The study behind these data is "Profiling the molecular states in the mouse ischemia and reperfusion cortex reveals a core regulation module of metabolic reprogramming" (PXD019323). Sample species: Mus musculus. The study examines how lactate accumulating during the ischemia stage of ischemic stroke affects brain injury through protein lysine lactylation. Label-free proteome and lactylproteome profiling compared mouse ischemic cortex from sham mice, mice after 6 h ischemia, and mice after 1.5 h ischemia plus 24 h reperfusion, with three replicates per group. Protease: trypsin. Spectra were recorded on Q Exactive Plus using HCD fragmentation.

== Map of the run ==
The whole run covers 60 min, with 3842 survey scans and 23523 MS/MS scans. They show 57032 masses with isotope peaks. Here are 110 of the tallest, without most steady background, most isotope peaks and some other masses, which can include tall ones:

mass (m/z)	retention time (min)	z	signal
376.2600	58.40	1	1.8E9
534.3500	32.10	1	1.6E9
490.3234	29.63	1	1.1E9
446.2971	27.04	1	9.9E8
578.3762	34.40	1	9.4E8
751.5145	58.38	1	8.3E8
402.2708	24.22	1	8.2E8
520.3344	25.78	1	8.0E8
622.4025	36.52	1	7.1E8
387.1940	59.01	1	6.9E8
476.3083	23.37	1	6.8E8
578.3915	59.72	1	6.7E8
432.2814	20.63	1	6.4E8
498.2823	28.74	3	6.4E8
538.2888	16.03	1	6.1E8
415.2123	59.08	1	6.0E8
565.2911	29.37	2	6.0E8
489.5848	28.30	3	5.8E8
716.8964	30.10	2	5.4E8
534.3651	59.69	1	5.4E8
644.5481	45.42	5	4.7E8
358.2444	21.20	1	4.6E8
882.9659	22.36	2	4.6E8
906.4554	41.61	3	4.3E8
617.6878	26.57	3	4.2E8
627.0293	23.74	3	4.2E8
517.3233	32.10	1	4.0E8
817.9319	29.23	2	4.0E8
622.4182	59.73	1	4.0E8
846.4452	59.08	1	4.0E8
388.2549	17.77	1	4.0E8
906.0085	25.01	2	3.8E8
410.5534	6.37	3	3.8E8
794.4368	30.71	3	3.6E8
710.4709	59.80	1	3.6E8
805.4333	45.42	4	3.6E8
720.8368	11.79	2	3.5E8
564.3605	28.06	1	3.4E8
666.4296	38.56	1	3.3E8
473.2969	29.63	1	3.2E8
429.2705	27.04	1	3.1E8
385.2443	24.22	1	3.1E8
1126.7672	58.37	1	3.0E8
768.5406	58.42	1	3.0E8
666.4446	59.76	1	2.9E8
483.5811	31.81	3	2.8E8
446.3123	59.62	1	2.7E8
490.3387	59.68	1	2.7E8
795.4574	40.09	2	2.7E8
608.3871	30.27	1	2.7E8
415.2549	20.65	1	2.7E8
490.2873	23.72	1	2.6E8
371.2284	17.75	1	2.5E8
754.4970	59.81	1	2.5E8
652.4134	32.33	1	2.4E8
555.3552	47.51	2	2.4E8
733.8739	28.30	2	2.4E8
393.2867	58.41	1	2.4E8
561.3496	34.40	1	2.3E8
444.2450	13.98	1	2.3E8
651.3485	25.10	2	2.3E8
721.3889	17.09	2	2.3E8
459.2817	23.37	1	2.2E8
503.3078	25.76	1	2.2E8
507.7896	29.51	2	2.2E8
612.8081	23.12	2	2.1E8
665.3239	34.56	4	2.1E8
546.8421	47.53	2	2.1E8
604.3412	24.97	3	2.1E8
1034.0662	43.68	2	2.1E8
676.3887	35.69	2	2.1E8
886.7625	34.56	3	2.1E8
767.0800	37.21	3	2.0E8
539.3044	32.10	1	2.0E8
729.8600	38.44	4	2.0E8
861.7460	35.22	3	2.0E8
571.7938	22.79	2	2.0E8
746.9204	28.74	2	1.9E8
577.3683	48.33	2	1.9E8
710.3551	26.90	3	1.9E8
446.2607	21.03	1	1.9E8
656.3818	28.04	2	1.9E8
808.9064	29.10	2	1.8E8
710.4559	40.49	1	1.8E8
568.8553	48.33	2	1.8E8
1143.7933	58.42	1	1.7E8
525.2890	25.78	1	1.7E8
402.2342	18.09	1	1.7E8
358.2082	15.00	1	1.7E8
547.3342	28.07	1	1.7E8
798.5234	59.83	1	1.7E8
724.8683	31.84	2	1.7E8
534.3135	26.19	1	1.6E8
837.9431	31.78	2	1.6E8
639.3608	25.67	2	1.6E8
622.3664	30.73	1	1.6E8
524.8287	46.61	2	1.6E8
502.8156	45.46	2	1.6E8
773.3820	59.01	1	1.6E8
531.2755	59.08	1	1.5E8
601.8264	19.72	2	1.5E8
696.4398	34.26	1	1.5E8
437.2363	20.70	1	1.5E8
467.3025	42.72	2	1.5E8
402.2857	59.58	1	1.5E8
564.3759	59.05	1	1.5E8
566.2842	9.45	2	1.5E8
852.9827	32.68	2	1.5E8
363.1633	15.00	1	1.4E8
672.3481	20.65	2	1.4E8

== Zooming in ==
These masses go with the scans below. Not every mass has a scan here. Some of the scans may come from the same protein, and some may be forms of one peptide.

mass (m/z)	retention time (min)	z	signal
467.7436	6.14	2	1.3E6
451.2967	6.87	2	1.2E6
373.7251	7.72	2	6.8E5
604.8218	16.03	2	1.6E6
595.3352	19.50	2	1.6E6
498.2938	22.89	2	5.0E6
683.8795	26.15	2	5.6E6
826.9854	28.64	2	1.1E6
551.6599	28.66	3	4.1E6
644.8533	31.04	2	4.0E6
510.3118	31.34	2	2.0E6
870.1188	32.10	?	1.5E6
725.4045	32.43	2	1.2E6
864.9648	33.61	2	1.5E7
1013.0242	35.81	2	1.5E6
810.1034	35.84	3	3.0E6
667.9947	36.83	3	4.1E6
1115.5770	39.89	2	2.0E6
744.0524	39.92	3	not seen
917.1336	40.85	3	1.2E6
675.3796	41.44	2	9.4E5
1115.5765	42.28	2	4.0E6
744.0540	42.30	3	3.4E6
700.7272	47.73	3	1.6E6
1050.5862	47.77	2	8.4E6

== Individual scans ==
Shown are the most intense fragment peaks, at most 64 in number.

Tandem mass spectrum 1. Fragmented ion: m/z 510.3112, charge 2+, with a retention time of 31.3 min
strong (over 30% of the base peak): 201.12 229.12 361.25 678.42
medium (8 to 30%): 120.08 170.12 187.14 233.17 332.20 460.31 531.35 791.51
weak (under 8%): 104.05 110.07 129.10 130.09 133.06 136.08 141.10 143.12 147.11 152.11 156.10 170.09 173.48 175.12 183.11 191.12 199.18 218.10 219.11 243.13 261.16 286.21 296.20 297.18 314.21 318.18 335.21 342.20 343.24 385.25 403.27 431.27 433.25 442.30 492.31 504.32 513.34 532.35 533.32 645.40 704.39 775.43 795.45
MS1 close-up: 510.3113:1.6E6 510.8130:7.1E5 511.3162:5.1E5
Assigned peaks: 147.11 y1 +K, 361.25 y2 +K[+86.0368], 460.31 y3 +V, 531.35 y4 +A, 678.42 y5 +F, 791.51 y6 +I, 229.12 b2 +DI, 342.20 b3 +I, 129.10 y1-18, 130.09 y1-17, 343.24 y2-18, 442.30 y3-18, 513.34 y4-18, 201.12 a2, 314.21 a3, 191.12 int(FA-28), 219.11 int(FA), 233.17 int(IF-28), 261.16 int(IF), 318.18 int(FAV), 332.20 int(IFA), 385.25 int(AVK[+86.0368]), 431.27 int(IFAV), 120.08 immonium F
Peptide: DIIFAVK[+86.0368]K
Conf.: fairly high
From: Pyruvate dehydrogenase E1 component subunit beta, mitochondrial (Pdhb, Q9D051)

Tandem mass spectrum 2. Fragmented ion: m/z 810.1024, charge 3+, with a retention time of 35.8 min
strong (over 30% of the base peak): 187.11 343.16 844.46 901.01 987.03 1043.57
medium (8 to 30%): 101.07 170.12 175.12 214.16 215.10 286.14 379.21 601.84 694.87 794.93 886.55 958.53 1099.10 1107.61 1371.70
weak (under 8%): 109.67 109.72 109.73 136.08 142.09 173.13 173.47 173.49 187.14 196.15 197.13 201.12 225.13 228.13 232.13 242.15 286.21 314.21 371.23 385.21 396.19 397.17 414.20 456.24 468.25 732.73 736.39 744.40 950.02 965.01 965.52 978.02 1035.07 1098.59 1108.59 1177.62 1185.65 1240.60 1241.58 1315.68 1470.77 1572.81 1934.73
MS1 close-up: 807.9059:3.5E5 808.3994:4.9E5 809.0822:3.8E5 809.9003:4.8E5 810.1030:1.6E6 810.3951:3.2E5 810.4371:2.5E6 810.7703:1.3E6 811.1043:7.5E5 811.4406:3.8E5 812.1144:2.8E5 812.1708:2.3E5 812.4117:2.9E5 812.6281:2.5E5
Assigned peaks: 175.12 y1 +R, 886.55 y7, 601.84 y9^2 +C[+57.0215]R, 694.87 y11^2 +GE, 744.40 y12^2 +V, 794.93 y13^2 +T, 844.46 y14^2 +V, 901.01 y15^2 +I, 958.53 y16^2 +D, 987.03 y17^2 +G, 1043.57 y18^2 +I, 1107.61 y19^2 +Q, 215.10 b2 +DV, 343.16 b3 +Q, 456.24 b4 +I, 1185.65 y9-17, 1371.70 y11-17, 1470.77 y12-17, 950.02 y16-17^2, 978.02 y17-18^2, 1098.59 y19-18^2, 1099.10 y19-17^2, 187.11 a2, 173.13 int(VT-28), 201.12 int(VT), 214.16 int(QI-28), 228.13 int(VQ), 242.15 int(QI), 286.14 int(IGD), 314.21 int(IVT), 414.20 int(QIGD), 101.07 immonium Q
Peptide: DVQIGDIVTVGEC[+57.0215]RPLSK[+86.0368]TVR
Conf.: fairly high
From: Small ribosomal subunit protein uS17 (Rps11, P62281)

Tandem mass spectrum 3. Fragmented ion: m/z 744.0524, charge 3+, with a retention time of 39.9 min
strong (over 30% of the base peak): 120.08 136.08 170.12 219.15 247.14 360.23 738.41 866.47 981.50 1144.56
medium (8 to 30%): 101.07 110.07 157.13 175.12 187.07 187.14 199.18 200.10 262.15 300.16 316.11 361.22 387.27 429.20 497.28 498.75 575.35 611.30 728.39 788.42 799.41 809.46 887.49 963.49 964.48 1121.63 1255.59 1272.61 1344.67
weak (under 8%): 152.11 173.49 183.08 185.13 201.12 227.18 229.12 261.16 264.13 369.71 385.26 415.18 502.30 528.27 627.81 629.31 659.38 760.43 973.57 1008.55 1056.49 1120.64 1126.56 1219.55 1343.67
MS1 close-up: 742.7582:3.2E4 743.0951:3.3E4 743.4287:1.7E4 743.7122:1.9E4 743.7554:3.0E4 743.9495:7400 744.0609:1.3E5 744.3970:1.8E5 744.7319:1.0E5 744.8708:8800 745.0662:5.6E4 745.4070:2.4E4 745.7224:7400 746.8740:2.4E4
Assigned peaks: 175.12 y1 +R, 262.15 y2 +S, 361.22 y3 +V, 575.35 y4 +K[+86.0368], 738.41 y5 +Y, 369.71 y5^2, 809.46 y6 +A, 866.47 y7 +G, 981.50 y8 +D, 1144.56 y9 +Y, 1272.61 y10 +Q, 1343.67 y11 +A, 247.14 b2 +VF, 360.23 b3 +L, 659.38 b6 +LGE, 788.42 b7 +E, 887.49 b8 +V, 963.49 y8-18, 964.48 y8-17, 1126.56 y9-18, 1255.59 y10-17, 627.81 y10-18^2, 219.15 a2, 760.43 a7, 187.07 int(GE), 199.18 int(LL-28), 200.10 int(AQ), 201.12 int(EV-28), 227.18 int(LL), 229.12 int(EV), 261.16 int(FL), 300.16 int(LGE), 316.11 int(GEE), 415.18 int(GEEV), 429.20 int(LGEE), 101.07 immonium Q, 120.08 immonium F, 136.08 immonium Y, 1344.67 y11 isotope
Peptide: VFLLGEEVAQYDGAYK[+86.0368]VSR
Conf.: fairly high
From: Pyruvate dehydrogenase E1 component subunit beta, mitochondrial (Pdhb, Q9D051)

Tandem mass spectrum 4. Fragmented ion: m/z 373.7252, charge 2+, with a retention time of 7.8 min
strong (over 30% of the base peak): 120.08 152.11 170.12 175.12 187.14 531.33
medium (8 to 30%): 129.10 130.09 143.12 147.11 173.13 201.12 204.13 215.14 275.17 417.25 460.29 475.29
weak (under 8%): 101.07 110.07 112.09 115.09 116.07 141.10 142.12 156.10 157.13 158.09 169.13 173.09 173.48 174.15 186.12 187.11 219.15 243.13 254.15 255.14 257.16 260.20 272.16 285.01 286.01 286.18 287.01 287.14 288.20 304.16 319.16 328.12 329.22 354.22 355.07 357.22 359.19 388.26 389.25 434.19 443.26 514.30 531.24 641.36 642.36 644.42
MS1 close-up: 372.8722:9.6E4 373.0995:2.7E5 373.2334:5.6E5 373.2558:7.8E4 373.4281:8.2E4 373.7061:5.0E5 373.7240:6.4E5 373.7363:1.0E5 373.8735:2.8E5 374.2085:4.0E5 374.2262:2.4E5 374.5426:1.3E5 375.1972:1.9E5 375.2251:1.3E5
Assigned peaks: 147.11 y1 +K, 204.13 y2 +G, 275.17 y3 +A, 388.26 y4 +L, 475.29 y5 +S, 272.16 b2 +GK[+86.0368], 359.19 b3 +S, 129.10 y1-18, 130.09 y1-17, 186.12 y2-18, 187.11 y2-17, 257.16 y3-18, 254.15 b2-18, 255.14 b2-17
Peptide: GK[+86.0368]SLAGK
Conf.: low
From: Regulator of G-protein signaling 6 (Rgs6, Q9Z2H2), if the peptide is right

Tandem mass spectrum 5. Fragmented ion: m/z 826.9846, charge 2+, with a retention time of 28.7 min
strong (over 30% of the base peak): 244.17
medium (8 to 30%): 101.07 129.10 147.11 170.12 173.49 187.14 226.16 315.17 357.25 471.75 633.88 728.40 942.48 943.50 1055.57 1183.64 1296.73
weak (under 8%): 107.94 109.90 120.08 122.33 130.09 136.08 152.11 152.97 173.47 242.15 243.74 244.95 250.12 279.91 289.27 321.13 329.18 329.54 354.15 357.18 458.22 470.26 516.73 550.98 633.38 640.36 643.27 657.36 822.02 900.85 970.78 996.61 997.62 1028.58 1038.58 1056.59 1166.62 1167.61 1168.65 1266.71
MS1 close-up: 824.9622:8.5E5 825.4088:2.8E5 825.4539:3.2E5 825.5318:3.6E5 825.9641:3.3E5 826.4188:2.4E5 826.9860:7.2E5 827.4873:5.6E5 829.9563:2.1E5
Assigned peaks: 147.11 y1 +K, 244.17 y2 +P, 357.25 y3 +L, 996.61 y9, 315.17 b3 +KAD, 657.36 b5 +QK[+86.0368], 728.40 b6 +A, 942.48 b8 +VD, 471.75 b8^2, 1055.57 b9 +L, 1183.64 b10 +Q, 1296.73 b11 +I, 129.10 y1-18, 130.09 y1-17, 226.16 y2-18, 1166.62 b10-17, 640.36 b11-17^2, 242.15 int(LQ), 357.18 int(DLQ), 458.22 int(DQK[+86.0368]), 470.26 int(DLQI), 101.07 immonium Q
Peptide: KADQK[+86.0368]AVDLQILPK
Conf.: fairly high
From: Large ribosomal subunit protein eL6 (Rpl6, P47911)

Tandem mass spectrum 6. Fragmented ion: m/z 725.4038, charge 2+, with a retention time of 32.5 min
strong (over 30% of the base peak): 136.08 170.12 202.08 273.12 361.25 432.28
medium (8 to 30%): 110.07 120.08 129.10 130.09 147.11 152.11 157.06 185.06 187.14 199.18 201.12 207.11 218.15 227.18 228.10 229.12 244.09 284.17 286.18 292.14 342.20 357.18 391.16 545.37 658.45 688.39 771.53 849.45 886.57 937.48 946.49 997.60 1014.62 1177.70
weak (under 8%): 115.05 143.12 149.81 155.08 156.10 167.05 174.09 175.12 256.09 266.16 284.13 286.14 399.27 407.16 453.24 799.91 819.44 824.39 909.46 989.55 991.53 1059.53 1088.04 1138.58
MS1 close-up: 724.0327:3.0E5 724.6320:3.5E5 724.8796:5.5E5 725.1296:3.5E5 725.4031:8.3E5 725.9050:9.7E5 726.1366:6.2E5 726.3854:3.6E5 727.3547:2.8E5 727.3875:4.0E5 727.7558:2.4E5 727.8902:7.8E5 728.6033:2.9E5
Assigned peaks: 147.11 y1 +K, 361.25 y2 +K[+86.0368], 432.28 y3 +A, 545.37 y4 +L, 658.45 y5 +L, 771.53 y6 +L, 886.57 y7 +D, 1014.62 y8 +Q, 1177.70 y9 +Y, 202.08 b2 +SN, 273.12 b3 +A, 129.10 y1-18, 130.09 y1-17, 997.60 y8-17, 185.06 b2-17, 256.09 b3-17, 174.09 a2, 199.18 int(LL-28), 201.12 int(DL-28), 227.18 int(LL), 229.12 int(DL), 244.09 int(QD), 286.18 int(AK[+86.0368]), 342.20 int(DLL), 357.18 int(QDL), 407.16 int(YQD), 136.08 immonium Y
Peptide: SNAYQDLLLAK[+86.0368]K
Conf.: fairly high
From: Regulator of G-protein signaling 6 (Rgs6, Q9Z2H2)

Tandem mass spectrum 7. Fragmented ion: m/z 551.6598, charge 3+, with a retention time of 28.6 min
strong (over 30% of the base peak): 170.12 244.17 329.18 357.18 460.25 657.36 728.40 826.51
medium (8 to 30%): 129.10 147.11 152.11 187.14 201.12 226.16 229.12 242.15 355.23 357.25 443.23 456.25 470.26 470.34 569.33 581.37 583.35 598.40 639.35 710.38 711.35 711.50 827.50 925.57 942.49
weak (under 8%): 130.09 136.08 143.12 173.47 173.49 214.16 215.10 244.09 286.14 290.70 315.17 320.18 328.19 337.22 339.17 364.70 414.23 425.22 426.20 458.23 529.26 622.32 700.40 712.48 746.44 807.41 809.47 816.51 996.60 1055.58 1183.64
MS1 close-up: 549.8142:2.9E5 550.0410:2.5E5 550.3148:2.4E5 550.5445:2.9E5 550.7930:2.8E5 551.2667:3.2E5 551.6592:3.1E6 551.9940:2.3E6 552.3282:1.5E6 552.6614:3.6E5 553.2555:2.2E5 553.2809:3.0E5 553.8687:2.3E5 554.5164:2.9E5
Same neutral mass as scan 5, in a different charge state and at about the same time. Shared peaks include that scan's b5, b6, b8, b9, b10, y1, y2 and y3.
Assigned peaks: 147.11 y1 +K, 244.17 y2 +P, 357.25 y3 +L, 470.34 y4 +I, 598.40 y5 +Q, 826.51 y7 +DL, 925.57 y8 +V, 315.17 b3 +KAD, 443.23 b4 +Q, 657.36 b5 +K[+86.0368], 329.18 b5^2, 728.40 b6 +A, 364.70 b6^2, 414.23 b7^2 +V, 942.49 b8 +D, 1055.58 b9 +L, 1183.64 b10 +Q, 129.10 y1-18, 130.09 y1-17, 226.16 y2-18, 581.37 y5-17, 426.20 b4-17, 639.35 b5-18, 320.18 b5-18^2, 710.38 b6-18, 700.40 a6, 201.12 int(DL-28), 214.16 int(LQ-28), 215.10 int(VD), 229.12 int(DL), 242.15 int(LQ), 244.09 int(DQ), 286.14 int(AVD), 328.19 int(VDL), 355.23 int(LQI), 357.18 int(DLQ), 456.25 int(VDLQ), 458.23 int(DQK[+86.0368]), 470.26 int(DLQI), 529.26 int(ADQK[+86.0368])
Peptide: KADQK[+86.0368]AVDLQILPK
Conf.: fairly high
From: Large ribosomal subunit protein eL6 (Rpl6, P47911)

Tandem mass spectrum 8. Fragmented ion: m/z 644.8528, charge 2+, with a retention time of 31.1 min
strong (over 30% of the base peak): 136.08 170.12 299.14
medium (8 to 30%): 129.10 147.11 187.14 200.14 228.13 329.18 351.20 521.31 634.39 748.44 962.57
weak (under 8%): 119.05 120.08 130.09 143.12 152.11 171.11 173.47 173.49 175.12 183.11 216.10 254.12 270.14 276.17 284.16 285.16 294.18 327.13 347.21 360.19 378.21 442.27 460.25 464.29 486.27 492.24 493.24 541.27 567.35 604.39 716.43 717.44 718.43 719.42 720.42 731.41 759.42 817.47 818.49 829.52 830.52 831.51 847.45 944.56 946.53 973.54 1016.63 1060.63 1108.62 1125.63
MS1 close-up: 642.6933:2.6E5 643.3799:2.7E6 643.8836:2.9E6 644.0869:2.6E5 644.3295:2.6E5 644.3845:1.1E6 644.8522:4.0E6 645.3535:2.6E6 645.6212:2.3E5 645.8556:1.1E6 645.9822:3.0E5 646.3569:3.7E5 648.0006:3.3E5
Assigned peaks: 147.11 y1 +K, 294.18 y2 +F, 351.20 y3 +G, 464.29 y4 +L, 521.31 y5 +G, 634.39 y6 +I, 748.44 y7 +N, 962.57 y8 +K[+86.0368], 1125.63 y9 +Y, 327.13 b2 +YY, 541.27 b3 +K[+86.0368], 129.10 y1-18, 130.09 y1-17, 276.17 y2-18, 731.41 y7-17, 299.14 a2, 143.12 int(IG-28), 171.11 int(IG), 200.14 int(NI-28), 228.13 int(NI), 285.16 int(NIG), 329.18 int(K[+86.0368]N), 378.21 int(YK[+86.0368]), 442.27 int(K[+86.0368]NI), 492.24 int(YK[+86.0368]N), 120.08 immonium F, 136.08 immonium Y
Peptide: YYK[+86.0368]NIGLGFK
Conf.: fairly high
From: Small ribosomal subunit protein uS17 (Rps11, P62281)

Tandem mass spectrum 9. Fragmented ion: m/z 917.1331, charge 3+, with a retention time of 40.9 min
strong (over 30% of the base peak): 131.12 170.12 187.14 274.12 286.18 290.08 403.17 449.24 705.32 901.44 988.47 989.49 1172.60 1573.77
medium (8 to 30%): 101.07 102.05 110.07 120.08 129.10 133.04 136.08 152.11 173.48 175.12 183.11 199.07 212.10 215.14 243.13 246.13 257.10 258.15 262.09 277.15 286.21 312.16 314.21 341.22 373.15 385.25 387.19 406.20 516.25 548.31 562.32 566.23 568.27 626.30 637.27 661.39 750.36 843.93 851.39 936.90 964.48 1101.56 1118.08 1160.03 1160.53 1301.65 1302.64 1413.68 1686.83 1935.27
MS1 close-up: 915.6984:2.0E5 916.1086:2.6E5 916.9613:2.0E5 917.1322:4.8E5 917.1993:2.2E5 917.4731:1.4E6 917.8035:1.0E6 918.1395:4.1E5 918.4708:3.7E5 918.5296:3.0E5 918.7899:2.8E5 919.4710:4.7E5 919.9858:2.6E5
Assigned peaks: 568.27 y4, 705.32 y5 +H, 901.44 y7 +PV, 988.47 y8 +S, 1101.56 y9 +L, 1172.60 y10 +A, 1301.65 y11 +E, 1573.77 y14 +GSQ, 1686.83 y15 +L, 843.93 y15^2, 274.12 b2 +IC[+57.0215], 403.17 b3 +E, 516.25 b4 +L, 750.36 b6 +YA, 964.48 b7 +K[+86.0368], 129.10 y1-18, 258.15 y2-18, 387.19 y3-18, 246.13 a2, 215.14 int(EL-28), 243.13 int(EL), 262.09 int(C[+57.0215]E-28), 277.15 int(LY), 286.18 int(AK[+86.0368]), 286.21 int(K[+86.0368]V-28), 290.08 int(C[+57.0215]E), 314.21 int(K[+86.0368]V), 385.25 int(AK[+86.0368]V), 406.20 int(ELY), 449.24 int(YAK[+86.0368]), 548.31 int(YAK[+86.0368]V), 562.32 int(LYAK[+86.0368]), 566.23 int(C[+57.0215]ELY), 101.07 immonium Q, 102.05 immonium E, 110.07 immonium H, 133.04 immonium C(cam), 136.08 immonium Y
Peptide: IC[+57.0215]ELYAK[+86.0368]VLGSQEALSPVHYEEK
Conf.: fairly high
From: Amine oxidase [flavin-containing] A (Maoa, Q64133)

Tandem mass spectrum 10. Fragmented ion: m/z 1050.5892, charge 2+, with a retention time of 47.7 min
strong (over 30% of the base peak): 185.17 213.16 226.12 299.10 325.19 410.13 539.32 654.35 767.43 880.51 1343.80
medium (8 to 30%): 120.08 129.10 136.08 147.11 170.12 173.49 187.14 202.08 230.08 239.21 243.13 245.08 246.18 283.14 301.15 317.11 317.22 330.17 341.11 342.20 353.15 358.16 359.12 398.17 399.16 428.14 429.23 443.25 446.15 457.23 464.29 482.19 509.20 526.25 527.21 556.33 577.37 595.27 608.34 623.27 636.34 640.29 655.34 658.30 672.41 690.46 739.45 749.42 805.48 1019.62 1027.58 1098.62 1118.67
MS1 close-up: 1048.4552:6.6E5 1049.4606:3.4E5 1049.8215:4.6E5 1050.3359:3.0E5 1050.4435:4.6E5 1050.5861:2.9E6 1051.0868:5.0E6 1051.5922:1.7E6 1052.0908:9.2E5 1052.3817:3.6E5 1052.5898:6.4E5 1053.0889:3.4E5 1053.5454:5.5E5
Assigned peaks: 147.11 y1 +K, 246.18 y2 +V, 317.22 y3 +A, 464.29 y4 +F, 577.37 y5 +I, 690.46 y6 +I, 805.48 y7 +D, 1019.62 y8 +K[+86.0368], 1118.67 y9 +V, 1343.80 y11 +PQ, 672.41 y11^2, 213.16 b2 +VL, 342.20 b3 +E, 457.23 b4 +D, 658.30 b6 +NS, 129.10 y1-18, 640.29 b6-18, 185.17 a2, 429.23 a4, 283.14 int(NSV-18), 299.10 int(DNS-18), 301.15 int(NSV), 317.11 int(DNS), 325.19 int(VPQ), 341.11 int(EDN-18), 358.16 int(LED), 359.12 int(EDN), 443.25 int(K[+86.0368]DI), 446.15 int(EDNS), 539.32 int(PQVK[+86.0368]), 556.33 int(K[+86.0368]DII), 654.35 int(PQVK[+86.0368]D), 767.43 int(PQVK[+86.0368]DI), 120.08 immonium F
Peptide: VLEDNSVPQVK[+86.0368]DIIFAVK
Conf.: fairly high
From: Pyruvate dehydrogenase E1 component subunit beta, mitochondrial (Pdhb, Q9D051)

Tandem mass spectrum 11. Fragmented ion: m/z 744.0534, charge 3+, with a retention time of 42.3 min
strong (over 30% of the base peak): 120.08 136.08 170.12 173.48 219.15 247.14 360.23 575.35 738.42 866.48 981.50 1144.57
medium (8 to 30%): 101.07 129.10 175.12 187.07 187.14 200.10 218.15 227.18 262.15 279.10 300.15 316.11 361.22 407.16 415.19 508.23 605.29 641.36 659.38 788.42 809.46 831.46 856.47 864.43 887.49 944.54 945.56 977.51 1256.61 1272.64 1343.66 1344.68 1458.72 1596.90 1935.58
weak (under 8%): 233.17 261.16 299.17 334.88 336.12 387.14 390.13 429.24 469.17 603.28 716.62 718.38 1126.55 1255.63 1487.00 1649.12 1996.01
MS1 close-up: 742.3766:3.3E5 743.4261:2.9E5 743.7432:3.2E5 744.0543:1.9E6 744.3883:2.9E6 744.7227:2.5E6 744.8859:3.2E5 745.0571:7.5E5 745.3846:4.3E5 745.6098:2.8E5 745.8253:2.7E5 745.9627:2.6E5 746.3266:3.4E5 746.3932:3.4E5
The same precursor as scan 3, but 2 min later. Shared peaks include scan 3's y3, y4, y5, y6, y7, y8, y9 and y11.
Assigned peaks: 175.12 y1 +R, 262.15 y2 +S, 361.22 y3 +V, 575.35 y4 +K[+86.0368], 738.42 y5 +Y, 809.46 y6 +A, 866.48 y7 +G, 981.50 y8 +D, 1144.57 y9 +Y, 1272.64 y10 +Q, 1343.66 y11 +A, 247.14 b2 +VF, 360.23 b3 +L, 659.38 b6 +LGE, 788.42 b7 +E, 887.49 b8 +V, 1126.55 y9-18, 219.15 a2, 187.07 int(GE), 200.10 int(AQ), 227.18 int(LL), 233.17 int(FL-28), 261.16 int(FL), 279.10 int(YD), 299.17 int(VAQ), 300.15 int(LGE), 316.11 int(GEE), 336.12 int(YDG), 407.16 int(QYD), 415.19 int(GEEV), 101.07 immonium Q, 120.08 immonium F, 136.08 immonium Y
Peptide: VFLLGEEVAQYDGAYK[+86.0368]VSR
Conf.: fairly high
From: Pyruvate dehydrogenase E1 component subunit beta, mitochondrial (Pdhb, Q9D051)

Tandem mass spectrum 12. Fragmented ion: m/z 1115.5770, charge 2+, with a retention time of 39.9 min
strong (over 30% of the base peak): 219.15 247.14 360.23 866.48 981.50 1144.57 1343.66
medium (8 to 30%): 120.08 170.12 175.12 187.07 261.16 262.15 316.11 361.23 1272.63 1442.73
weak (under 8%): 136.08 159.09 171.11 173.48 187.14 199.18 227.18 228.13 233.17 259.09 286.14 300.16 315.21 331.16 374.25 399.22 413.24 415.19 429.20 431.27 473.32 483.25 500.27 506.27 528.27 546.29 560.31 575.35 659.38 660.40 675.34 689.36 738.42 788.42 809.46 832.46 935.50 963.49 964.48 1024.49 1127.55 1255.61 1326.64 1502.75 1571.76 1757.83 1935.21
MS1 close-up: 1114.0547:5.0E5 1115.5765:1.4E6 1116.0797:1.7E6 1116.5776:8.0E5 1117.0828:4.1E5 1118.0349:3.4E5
Same neutral mass as scan 11, in a different charge state, but 2 min earlier. Shared peaks include that scan's y4, y5, y6, y7, y8, y9, y10 and y11.
Assigned peaks: 175.12 y1 +R, 262.15 y2 +S, 575.35 y4 +K[+86.0368]V, 738.42 y5 +Y, 809.46 y6 +A, 866.48 y7 +G, 981.50 y8 +D, 1144.57 y9 +Y, 1272.63 y10 +Q, 1343.66 y11 +A, 1442.73 y12 +V, 1571.76 y13 +E, 1757.83 y15 +GE, 247.14 b2 +VF, 360.23 b3 +L, 473.32 b4 +L, 659.38 b6 +GE, 788.42 b7 +E, 963.49 y8-18, 964.48 y8-17, 1127.55 y9-17, 1255.61 y10-17, 1326.64 y11-17, 219.15 a2, 171.11 int(LG), 187.07 int(GE), 199.18 int(LL-28), 227.18 int(LL), 233.17 int(FL-28), 259.09 int(EE), 261.16 int(FL), 300.16 int(LGE), 316.11 int(GEE), 374.25 int(FLL), 413.24 int(LLGE), 415.19 int(GEEV), 429.20 int(LGEE), 506.27 int(GAYK[+86.0368]), 120.08 immonium F, 136.08 immonium Y
Peptide: VFLLGEEVAQYDGAYK[+86.0368]VSR
Conf.: fairly high
From: Pyruvate dehydrogenase E1 component subunit beta, mitochondrial (Pdhb, Q9D051)

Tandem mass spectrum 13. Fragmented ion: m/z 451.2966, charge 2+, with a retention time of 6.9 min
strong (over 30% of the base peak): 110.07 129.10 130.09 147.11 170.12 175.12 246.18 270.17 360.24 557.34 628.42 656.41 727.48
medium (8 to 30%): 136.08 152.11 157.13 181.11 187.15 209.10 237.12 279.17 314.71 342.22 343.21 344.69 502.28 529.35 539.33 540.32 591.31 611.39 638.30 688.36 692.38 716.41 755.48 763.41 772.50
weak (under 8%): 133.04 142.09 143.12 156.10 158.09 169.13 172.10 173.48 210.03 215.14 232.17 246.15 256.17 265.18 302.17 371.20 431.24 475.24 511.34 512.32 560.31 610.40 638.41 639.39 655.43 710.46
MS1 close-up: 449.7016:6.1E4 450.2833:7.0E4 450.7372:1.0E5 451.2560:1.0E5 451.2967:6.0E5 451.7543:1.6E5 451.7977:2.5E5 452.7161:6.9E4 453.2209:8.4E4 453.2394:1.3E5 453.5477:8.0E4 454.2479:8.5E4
Assigned peaks: 147.11 y1 +K, 246.18 y2 +V, 343.21 b3 +RVS, 557.34 b4 +K[+86.0368], 279.17 b4^2, 656.41 b5 +V, 755.48 b6 +V, 129.10 y1-18, 130.09 y1-17, 314.71 y5-18^2, 727.48 y6-18, 539.33 b4-18, 540.32 b4-17, 270.17 b4-18^2, 638.41 b5-18, 639.39 b5-17, 529.35 a4, 628.42 a5
Peptide: RVSK[+86.0368]VVK
Conf.: fairly high
From: Isoform 3 of Ankyrin-2 (Ank2, Q8C8R3-3) (or a close relative)

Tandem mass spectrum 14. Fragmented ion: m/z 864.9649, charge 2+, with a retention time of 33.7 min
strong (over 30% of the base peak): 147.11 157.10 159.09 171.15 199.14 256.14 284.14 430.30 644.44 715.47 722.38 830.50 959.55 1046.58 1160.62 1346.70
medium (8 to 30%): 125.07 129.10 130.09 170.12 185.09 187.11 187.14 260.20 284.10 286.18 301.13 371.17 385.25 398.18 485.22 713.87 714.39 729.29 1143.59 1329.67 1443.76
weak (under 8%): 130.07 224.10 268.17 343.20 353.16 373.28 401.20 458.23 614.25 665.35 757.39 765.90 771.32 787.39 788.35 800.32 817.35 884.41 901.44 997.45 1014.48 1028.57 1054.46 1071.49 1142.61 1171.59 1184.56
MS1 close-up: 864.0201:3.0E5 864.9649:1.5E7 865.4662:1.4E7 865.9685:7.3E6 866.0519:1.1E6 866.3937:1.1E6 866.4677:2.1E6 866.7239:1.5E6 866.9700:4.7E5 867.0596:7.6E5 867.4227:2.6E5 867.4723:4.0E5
Assigned peaks: 147.11 y1 +K, 260.20 y2 +I, 373.28 y3 +L, 430.30 y4 +G, 644.44 y5 +K[+86.0368], 715.47 y6 +A, 830.50 y7 +D, 959.55 y8 +E, 1046.58 y9 +S, 1160.62 y10 +N, 1346.70 y11 +W, 1443.76 y12 +P, 722.38 y12^2, 765.90 y13^2 +S, 199.14 b2 +VV, 286.18 b3 +S, 129.10 y1-18, 130.09 y1-17, 1028.57 y9-18, 1142.61 y10-18, 1143.59 y10-17, 1329.67 y11-17, 713.87 y12-17^2, 268.17 b3-18, 171.15 a2, 157.10 int(SP-28), 185.09 int(SP), 187.11 int(VS), 256.14 int(PW-28), 284.14 int(PW), 301.13 int(WN), 353.16 int(SPW-18), 371.17 int(SPW), 385.25 int(K[+86.0368]GL), 398.18 int(PWN), 401.20 int(DAK[+86.0368]), 458.23 int(DAK[+86.0368]G), 485.22 int(SPWN), 729.29 int(PWNSED), 159.09 immonium W
Peptide: VVSPWNSEDAK[+86.0368]GLIK
Conf.: fairly high
From: Pyruvate dehydrogenase E1 component subunit beta, mitochondrial (Pdhb, Q9D051)

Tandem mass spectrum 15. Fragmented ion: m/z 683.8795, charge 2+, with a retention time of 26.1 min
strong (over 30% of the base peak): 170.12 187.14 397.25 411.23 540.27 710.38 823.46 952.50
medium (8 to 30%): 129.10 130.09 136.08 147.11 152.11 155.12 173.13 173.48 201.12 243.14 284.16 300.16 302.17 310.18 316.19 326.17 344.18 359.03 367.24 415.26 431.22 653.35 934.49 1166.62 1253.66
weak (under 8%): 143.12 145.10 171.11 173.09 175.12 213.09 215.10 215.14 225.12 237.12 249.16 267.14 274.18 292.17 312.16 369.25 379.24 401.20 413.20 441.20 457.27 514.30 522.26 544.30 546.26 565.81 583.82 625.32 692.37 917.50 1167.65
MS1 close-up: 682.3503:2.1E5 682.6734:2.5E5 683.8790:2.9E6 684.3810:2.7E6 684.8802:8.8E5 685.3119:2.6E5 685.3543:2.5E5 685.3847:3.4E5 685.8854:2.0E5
Assigned peaks: 147.11 y1 +K, 310.18 y2 +Y, 411.23 y3 +T, 540.27 y4 +E, 653.35 y5 +I, 710.38 y6 +G, 823.46 y7 +L, 952.50 y8 +E, 1166.62 y9 +K[+86.0368], 583.82 y9^2, 1253.66 y10 +S, 201.12 b2 +LS, 415.26 b3 +K[+86.0368], 544.30 b4 +E, 129.10 y1-18, 130.09 y1-17, 292.17 y2-18, 522.26 y4-18, 934.49 y8-18, 397.25 b3-18, 173.13 a2, 143.12 int(LG-28), 171.11 int(LG), 215.14 int(EL-28), 225.12 int(EL-18), 243.14 int(EL), 274.18 int(SK[+86.0368]-28), 284.16 int(SK[+86.0368]-18), 300.16 int(ELG), 302.17 int(SK[+86.0368]), 316.19 int(K[+86.0368]E-28), 326.17 int(K[+86.0368]E-18), 344.18 int(K[+86.0368]E), 401.20 int(GIET), 413.20 int(SK[+86.0368]E-18), 431.22 int(SK[+86.0368]E), 457.27 int(K[+86.0368]EL), 136.08 immonium Y
Peptide: LSK[+86.0368]ELGIETYK
Conf.: fairly high
From: Amine oxidase [flavin-containing] A (Maoa, Q64133)

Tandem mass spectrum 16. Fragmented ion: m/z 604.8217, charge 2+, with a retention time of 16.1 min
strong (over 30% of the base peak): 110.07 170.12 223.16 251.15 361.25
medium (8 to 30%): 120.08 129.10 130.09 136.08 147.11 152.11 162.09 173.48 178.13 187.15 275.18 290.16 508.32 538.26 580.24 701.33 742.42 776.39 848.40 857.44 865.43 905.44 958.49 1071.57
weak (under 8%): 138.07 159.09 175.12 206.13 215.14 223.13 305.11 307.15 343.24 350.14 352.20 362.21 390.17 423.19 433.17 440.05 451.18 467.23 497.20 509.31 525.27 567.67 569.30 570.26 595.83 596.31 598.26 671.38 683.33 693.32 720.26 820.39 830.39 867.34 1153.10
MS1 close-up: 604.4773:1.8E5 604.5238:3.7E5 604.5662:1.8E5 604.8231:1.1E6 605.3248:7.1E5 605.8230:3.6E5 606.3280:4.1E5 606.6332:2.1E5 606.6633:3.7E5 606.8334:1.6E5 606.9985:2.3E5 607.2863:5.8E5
Assigned peaks: 147.11 y1 +K, 361.25 y2 +K[+86.0368], 508.32 y3 +F, 671.38 y4 +Y, 742.42 y5 +A, 857.44 y6 +D, 958.49 y7 +T, 1071.57 y8 +L, 251.15 b2 +HL, 352.20 b3 +T, 467.23 b4 +D, 538.26 b5 +A, 701.33 b6 +Y, 848.40 b7 +F, 129.10 y1-18, 130.09 y1-17, 343.24 y2-18, 683.33 b6-18, 830.39 b7-18, 223.16 a2, 596.31 p-17^2, 187.15 int(LT-28), 215.14 int(LT), 350.14 int(DAY), 451.18 int(TDAY), 497.20 int(DAYF), 525.27 int(YFK[+86.0368]), 110.07 immonium H, 120.08 immonium F, 136.08 immonium Y
Peptide: HLTDAYFK[+86.0368]K
Conf.: fairly high
From: Large ribosomal subunit protein eL6 (Rpl6, P47911)

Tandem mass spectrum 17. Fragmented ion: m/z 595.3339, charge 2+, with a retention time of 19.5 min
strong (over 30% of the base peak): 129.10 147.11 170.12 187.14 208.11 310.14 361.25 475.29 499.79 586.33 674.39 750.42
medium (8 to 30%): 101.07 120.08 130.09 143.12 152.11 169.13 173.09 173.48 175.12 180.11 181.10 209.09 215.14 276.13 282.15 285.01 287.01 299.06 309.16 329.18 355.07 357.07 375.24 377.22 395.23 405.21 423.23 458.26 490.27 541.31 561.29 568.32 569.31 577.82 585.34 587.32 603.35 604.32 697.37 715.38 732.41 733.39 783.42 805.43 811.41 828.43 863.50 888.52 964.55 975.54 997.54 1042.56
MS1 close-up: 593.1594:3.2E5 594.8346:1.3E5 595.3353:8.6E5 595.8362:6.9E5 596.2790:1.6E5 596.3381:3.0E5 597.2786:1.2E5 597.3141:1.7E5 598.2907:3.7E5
Assigned peaks: 147.11 y1 +K, 361.25 y2 +K[+86.0368], 475.29 y3 +N, 603.35 y4 +Q, 750.42 y5 +F, 863.50 y6 +I, 964.55 y7 +T, 587.32 b5, 715.38 b6 +Q, 129.10 y1-18, 130.09 y1-17, 458.26 y3-17, 585.34 y4-18, 733.39 y5-17, 208.11 b2-18, 209.09 b2-17, 309.16 b3-18, 310.14 b3-17, 423.23 b4-17, 569.31 b5-18, 697.37 b6-18, 811.41 b7-18, 101.07 a1, 586.33 p-18^2, 187.14 int(TI-28), 215.14 int(TI), 276.13 int(FQ), 329.18 int(NK[+86.0368]), 490.27 int(TIFQ), 120.08 immonium F
Peptide: QPTIFQNK[+86.0368]K
Conf.: fairly high
From: Small ribosomal subunit protein uS17 (Rps11, P62281)

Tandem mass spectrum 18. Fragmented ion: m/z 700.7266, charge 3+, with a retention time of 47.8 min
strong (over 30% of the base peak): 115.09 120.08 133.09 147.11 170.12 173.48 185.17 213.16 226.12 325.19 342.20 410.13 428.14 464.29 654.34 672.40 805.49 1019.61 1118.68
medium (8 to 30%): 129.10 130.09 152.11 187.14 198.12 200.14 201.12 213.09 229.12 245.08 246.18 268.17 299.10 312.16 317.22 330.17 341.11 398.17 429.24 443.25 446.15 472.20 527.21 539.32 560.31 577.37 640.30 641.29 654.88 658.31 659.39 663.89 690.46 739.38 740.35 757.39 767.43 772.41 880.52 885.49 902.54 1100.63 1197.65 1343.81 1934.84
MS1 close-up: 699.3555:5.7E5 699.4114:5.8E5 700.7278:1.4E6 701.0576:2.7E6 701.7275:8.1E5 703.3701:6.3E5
The same neutral mass as scan 10, in a different charge state and at about the same time. Shared peaks include scan 10's y4, y5, y6, y7, y8, y9, y11 and y11^2.
Assigned peaks: 147.11 y1 +K, 246.18 y2 +V, 317.22 y3 +A, 464.29 y4 +F, 577.37 y5 +I, 690.46 y6 +I, 805.49 y7 +D, 1019.61 y8 +K[+86.0368], 1118.68 y9 +V, 1343.81 y11 +PQ, 672.40 y11^2, 213.16 b2 +VL, 342.20 b3 +E, 658.31 b6 +DNS, 129.10 y1-18, 130.09 y1-17, 663.89 y11-17^2, 640.30 b6-18, 740.35 b7-17, 185.17 a2, 198.12 int(PQ-28), 201.12 int(DI-28), 226.12 int(PQ), 229.12 int(DI), 245.08 int(ED), 325.19 int(VPQ), 330.17 int(K[+86.0368]D), 429.24 int(VK[+86.0368]D), 443.25 int(K[+86.0368]DI), 446.15 int(EDNS), 539.32 int(PQVK[+86.0368]), 654.34 int(PQVK[+86.0368]D), 767.43 int(PQVK[+86.0368]DI), 120.08 immonium F
Peptide: VLEDNSVPQVK[+86.0368]DIIFAVK
Conf.: fairly high
From: Pyruvate dehydrogenase E1 component subunit beta, mitochondrial (Pdhb, Q9D051)

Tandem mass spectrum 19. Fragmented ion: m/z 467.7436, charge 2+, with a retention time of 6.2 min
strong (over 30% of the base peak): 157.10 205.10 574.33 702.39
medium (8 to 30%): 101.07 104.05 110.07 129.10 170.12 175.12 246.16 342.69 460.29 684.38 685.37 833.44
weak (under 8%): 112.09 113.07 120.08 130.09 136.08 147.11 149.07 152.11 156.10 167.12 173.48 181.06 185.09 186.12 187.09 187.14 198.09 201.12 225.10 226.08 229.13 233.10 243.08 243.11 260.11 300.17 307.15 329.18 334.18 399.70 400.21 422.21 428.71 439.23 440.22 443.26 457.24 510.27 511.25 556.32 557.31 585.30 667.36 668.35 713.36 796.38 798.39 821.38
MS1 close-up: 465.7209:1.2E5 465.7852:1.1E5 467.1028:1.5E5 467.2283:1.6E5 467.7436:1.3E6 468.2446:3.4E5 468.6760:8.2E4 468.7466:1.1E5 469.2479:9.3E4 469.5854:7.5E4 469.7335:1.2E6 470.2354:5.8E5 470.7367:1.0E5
Assigned peaks: 175.12 y1 +R, 246.16 y2 +A, 460.29 y3 +K[+86.0368], 574.33 y4 +N, 702.39 y5 +Q, 833.44 y6 +M, 233.10 b2 +TM, 229.13 y2-17, 443.26 y3-17, 556.32 y4-18, 557.31 y4-17, 685.37 y5-17, 205.10 a2, 243.11 int(QN), 260.11 int(MQ), 329.18 int(NK[+86.0368]), 457.24 int(QNK[+86.0368]), 101.07 immonium Q, 104.05 immonium M, 112.09 immonium R-17
Peptide: TMQNK[+86.0368]AR
Conf.: fairly high
From: Regulator of G-protein signaling 6 (Rgs6, Q9Z2H2) (or a close relative)

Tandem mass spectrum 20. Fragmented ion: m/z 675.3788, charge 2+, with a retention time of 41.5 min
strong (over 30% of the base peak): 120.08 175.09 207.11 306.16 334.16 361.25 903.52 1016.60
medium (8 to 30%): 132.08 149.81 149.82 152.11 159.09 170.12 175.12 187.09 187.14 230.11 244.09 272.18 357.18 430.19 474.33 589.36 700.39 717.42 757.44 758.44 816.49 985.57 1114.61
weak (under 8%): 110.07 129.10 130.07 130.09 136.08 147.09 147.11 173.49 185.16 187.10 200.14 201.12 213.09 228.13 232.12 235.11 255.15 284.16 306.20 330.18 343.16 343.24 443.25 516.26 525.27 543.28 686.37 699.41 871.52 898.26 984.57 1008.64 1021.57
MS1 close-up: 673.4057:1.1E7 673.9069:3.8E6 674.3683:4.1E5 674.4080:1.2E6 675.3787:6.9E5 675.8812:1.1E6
Assigned peaks: 147.11 y1 +K, 361.25 y2 +K[+86.0368], 474.33 y3 +L, 589.36 y4 +D, 717.42 y5 +Q, 816.49 y6 +V, 903.52 y7 +S, 1016.60 y8 +L, 334.16 b2 +FW, 129.10 y1-18, 130.09 y1-17, 343.24 y2-18, 699.41 y5-18, 700.39 y5-17, 443.25 y7-18^2, 516.26 b4-18, 306.16 a2, 200.14 int(VQ-28), 201.12 int(LS), 228.13 int(VQ), 244.09 int(QD), 357.18 int(QDL), 430.19 int(SVQD), 120.08 immonium F, 159.09 immonium W
Peptide: FWLSVQDLK[+86.0368]K
Conf.: fairly high
From: Regulator of G-protein signaling 6 (Rgs6, Q9Z2H2)

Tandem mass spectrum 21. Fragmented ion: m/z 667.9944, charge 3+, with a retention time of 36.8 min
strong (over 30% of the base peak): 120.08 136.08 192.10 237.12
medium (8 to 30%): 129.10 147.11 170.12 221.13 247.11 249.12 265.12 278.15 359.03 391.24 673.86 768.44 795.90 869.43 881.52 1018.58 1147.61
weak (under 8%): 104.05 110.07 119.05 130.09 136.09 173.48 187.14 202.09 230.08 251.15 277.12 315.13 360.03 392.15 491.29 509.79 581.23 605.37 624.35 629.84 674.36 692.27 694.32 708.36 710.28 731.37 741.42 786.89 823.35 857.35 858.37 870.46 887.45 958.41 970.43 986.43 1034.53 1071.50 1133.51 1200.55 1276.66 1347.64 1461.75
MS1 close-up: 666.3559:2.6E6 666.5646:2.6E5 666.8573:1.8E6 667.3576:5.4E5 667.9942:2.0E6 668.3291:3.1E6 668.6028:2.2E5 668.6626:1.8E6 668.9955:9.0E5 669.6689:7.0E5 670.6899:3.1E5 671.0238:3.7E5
Assigned peaks: 147.11 y1 +K, 278.15 y2 +M, 391.24 y3 +L, 605.37 y4 +K[+86.0368], 768.44 y5 +Y, 881.52 y6 +I, 1018.58 y7 +H, 509.79 y7^2, 1147.61 y8 +E, 673.86 y10^2 +AQ, 1461.75 y11 +D, 731.37 y11^2, 795.90 y12^2 +E, 869.43 y13^2 +F, 265.12 b2 +YT, 129.10 y1-18, 130.09 y1-17, 629.84 y9-17^2, 786.89 y12-18^2, 247.11 b2-18, 237.12 a2, 221.13 int(TF-28), 249.12 int(TF), 251.15 int(HI), 277.12 int(FE), 315.13 int(DAQ), 392.15 int(FED), 491.29 int(IYK[+86.0368]), 104.05 immonium M, 110.07 immonium H, 120.08 immonium F, 136.08 immonium Y
Peptide: YTFEDAQEHIYK[+86.0368]LMK
Conf.: fairly high
From: Regulator of G-protein signaling 6 (Rgs6, Q9Z2H2) (or a close relative)

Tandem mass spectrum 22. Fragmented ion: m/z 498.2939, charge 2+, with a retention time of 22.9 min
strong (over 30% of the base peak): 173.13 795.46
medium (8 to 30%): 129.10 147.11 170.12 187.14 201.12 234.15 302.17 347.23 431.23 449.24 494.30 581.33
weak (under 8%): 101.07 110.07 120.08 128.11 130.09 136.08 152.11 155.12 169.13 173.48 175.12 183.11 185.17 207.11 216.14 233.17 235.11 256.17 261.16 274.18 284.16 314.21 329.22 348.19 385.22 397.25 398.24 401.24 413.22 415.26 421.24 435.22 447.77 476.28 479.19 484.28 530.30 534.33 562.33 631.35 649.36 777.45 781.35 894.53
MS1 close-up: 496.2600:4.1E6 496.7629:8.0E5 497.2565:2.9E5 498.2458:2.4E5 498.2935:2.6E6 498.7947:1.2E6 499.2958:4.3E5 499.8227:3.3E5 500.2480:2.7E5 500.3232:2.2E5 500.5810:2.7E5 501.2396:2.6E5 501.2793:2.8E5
Assigned peaks: 147.11 y1 +K, 234.15 y2 +S, 347.23 y3 +L, 494.30 y4 +F, 581.33 y5 +S, 795.46 y6 +K[+86.0368], 398.24 y6^2, 894.53 y7 +V, 447.77 y7^2, 201.12 b2 +TV, 415.26 b3 +K[+86.0368], 649.36 b5 +SF, 129.10 y1-18, 130.09 y1-17, 216.14 y2-18, 329.22 y3-18, 476.28 y4-18, 777.45 y6-18, 183.11 b2-18, 397.25 b3-18, 484.28 b4-18, 631.35 b5-18, 173.13 a2, 207.11 int(SF-28), 233.17 int(FL-28), 235.11 int(SF), 261.16 int(FL), 274.18 int(K[+86.0368]S-28), 284.16 int(K[+86.0368]S-18), 302.17 int(K[+86.0368]S), 314.21 int(VK[+86.0368]), 348.19 int(SFL), 401.24 int(VK[+86.0368]S), 431.23 int(K[+86.0368]SF-18), 435.22 int(SFLS), 449.24 int(K[+86.0368]SF), 562.33 int(K[+86.0368]SFL), 120.08 immonium F
Peptide: TVK[+86.0368]SFLSK
Conf.: fairly high
From: Regulator of G-protein signaling 6 (Rgs6, Q9Z2H2) (or a close relative)

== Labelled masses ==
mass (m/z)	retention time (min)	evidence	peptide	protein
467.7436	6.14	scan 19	TMQNK[+86.0368]AR	Rgs6 (or a close relative)
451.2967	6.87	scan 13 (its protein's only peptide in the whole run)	RVSK[+86.0368]VVK	Ank2 (or a close relative) (rests on one peptide)
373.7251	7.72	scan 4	GK[+86.0368]SLAGK (only a guess)	Rgs6, if the peptide is right
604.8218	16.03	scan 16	HLTDAYFK[+86.0368]K	Rpl6
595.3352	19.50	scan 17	QPTIFQNK[+86.0368]K	Rps11
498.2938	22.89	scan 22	TVK[+86.0368]SFLSK	Rgs6 (or a close relative)
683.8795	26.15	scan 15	LSK[+86.0368]ELGIETYK	Maoa
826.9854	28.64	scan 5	KADQK[+86.0368]AVDLQILPK	Rpl6
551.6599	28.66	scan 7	KADQK[+86.0368]AVDLQILPK	Rpl6
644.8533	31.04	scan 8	YYK[+86.0368]NIGLGFK	Rps11
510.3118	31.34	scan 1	DIIFAVK[+86.0368]K	Pdhb
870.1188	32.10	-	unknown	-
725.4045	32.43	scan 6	SNAYQDLLLAK[+86.0368]K	Rgs6
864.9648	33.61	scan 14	VVSPWNSEDAK[+86.0368]GLIK	Pdhb
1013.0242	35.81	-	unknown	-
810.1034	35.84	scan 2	DVQIGDIVTVGEC[+57.0215]RPLSK[+86.0368]TVR	Rps11
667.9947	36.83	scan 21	YTFEDAQEHIYK[+86.0368]LMK	Rgs6 (or a close relative)
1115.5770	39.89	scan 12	VFLLGEEVAQYDGAYK[+86.0368]VSR	Pdhb
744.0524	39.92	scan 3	VFLLGEEVAQYDGAYK[+86.0368]VSR	Pdhb
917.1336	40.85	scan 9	IC[+57.0215]ELYAK[+86.0368]VLGSQEALSPVHYEEK	Maoa
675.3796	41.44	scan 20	FWLSVQDLK[+86.0368]K	Rgs6
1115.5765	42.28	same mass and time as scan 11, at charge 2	VFLLGEEVAQYDGAYK[+86.0368]VSR	Pdhb
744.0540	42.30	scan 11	VFLLGEEVAQYDGAYK[+86.0368]VSR	Pdhb
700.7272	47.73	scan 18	VLEDNSVPQVK[+86.0368]DIIFAVK	Pdhb
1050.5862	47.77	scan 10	VLEDNSVPQVK[+86.0368]DIIFAVK	Pdhb

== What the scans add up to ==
- Scans 1, 3, 10, 11, 12, 14 and 18: 4 peptides of Pyruvate dehydrogenase E1 component subunit beta, mitochondrial (Pdhb, Q9D051). These scans cover residues 53-71, 174-188 and 337-355 of its 359 residues.
- Scans 2, 8 and 17: 3 peptides of Small ribosomal subunit protein uS17 (Rps11, P62281). These scans cover residues 13-21, 36-45 and 119-139 of its 158 residues.
- Scans 5, 7 and 16: 2 peptides of Large ribosomal subunit protein eL6 (Rpl6, P47911). These scans cover residues 219-227 and 255-268 of its 296 residues.
- Scans 6, 19, 20, 21 and 22: 5 peptides of Regulator of G-protein signaling 6 (Rgs6, Q9Z2H2). These scans cover residues 48-55, 139-145, 365-374, 420-434 and 444-455 of its 472 residues. 3 of the peptides could also come from a close relative. Scan 4 may belong here too.
- Scans 9 and 15: 2 peptides of Amine oxidase [flavin-containing] A (Maoa, Q64133). These scans cover residues 80-90 and 373-395 of its 526 residues.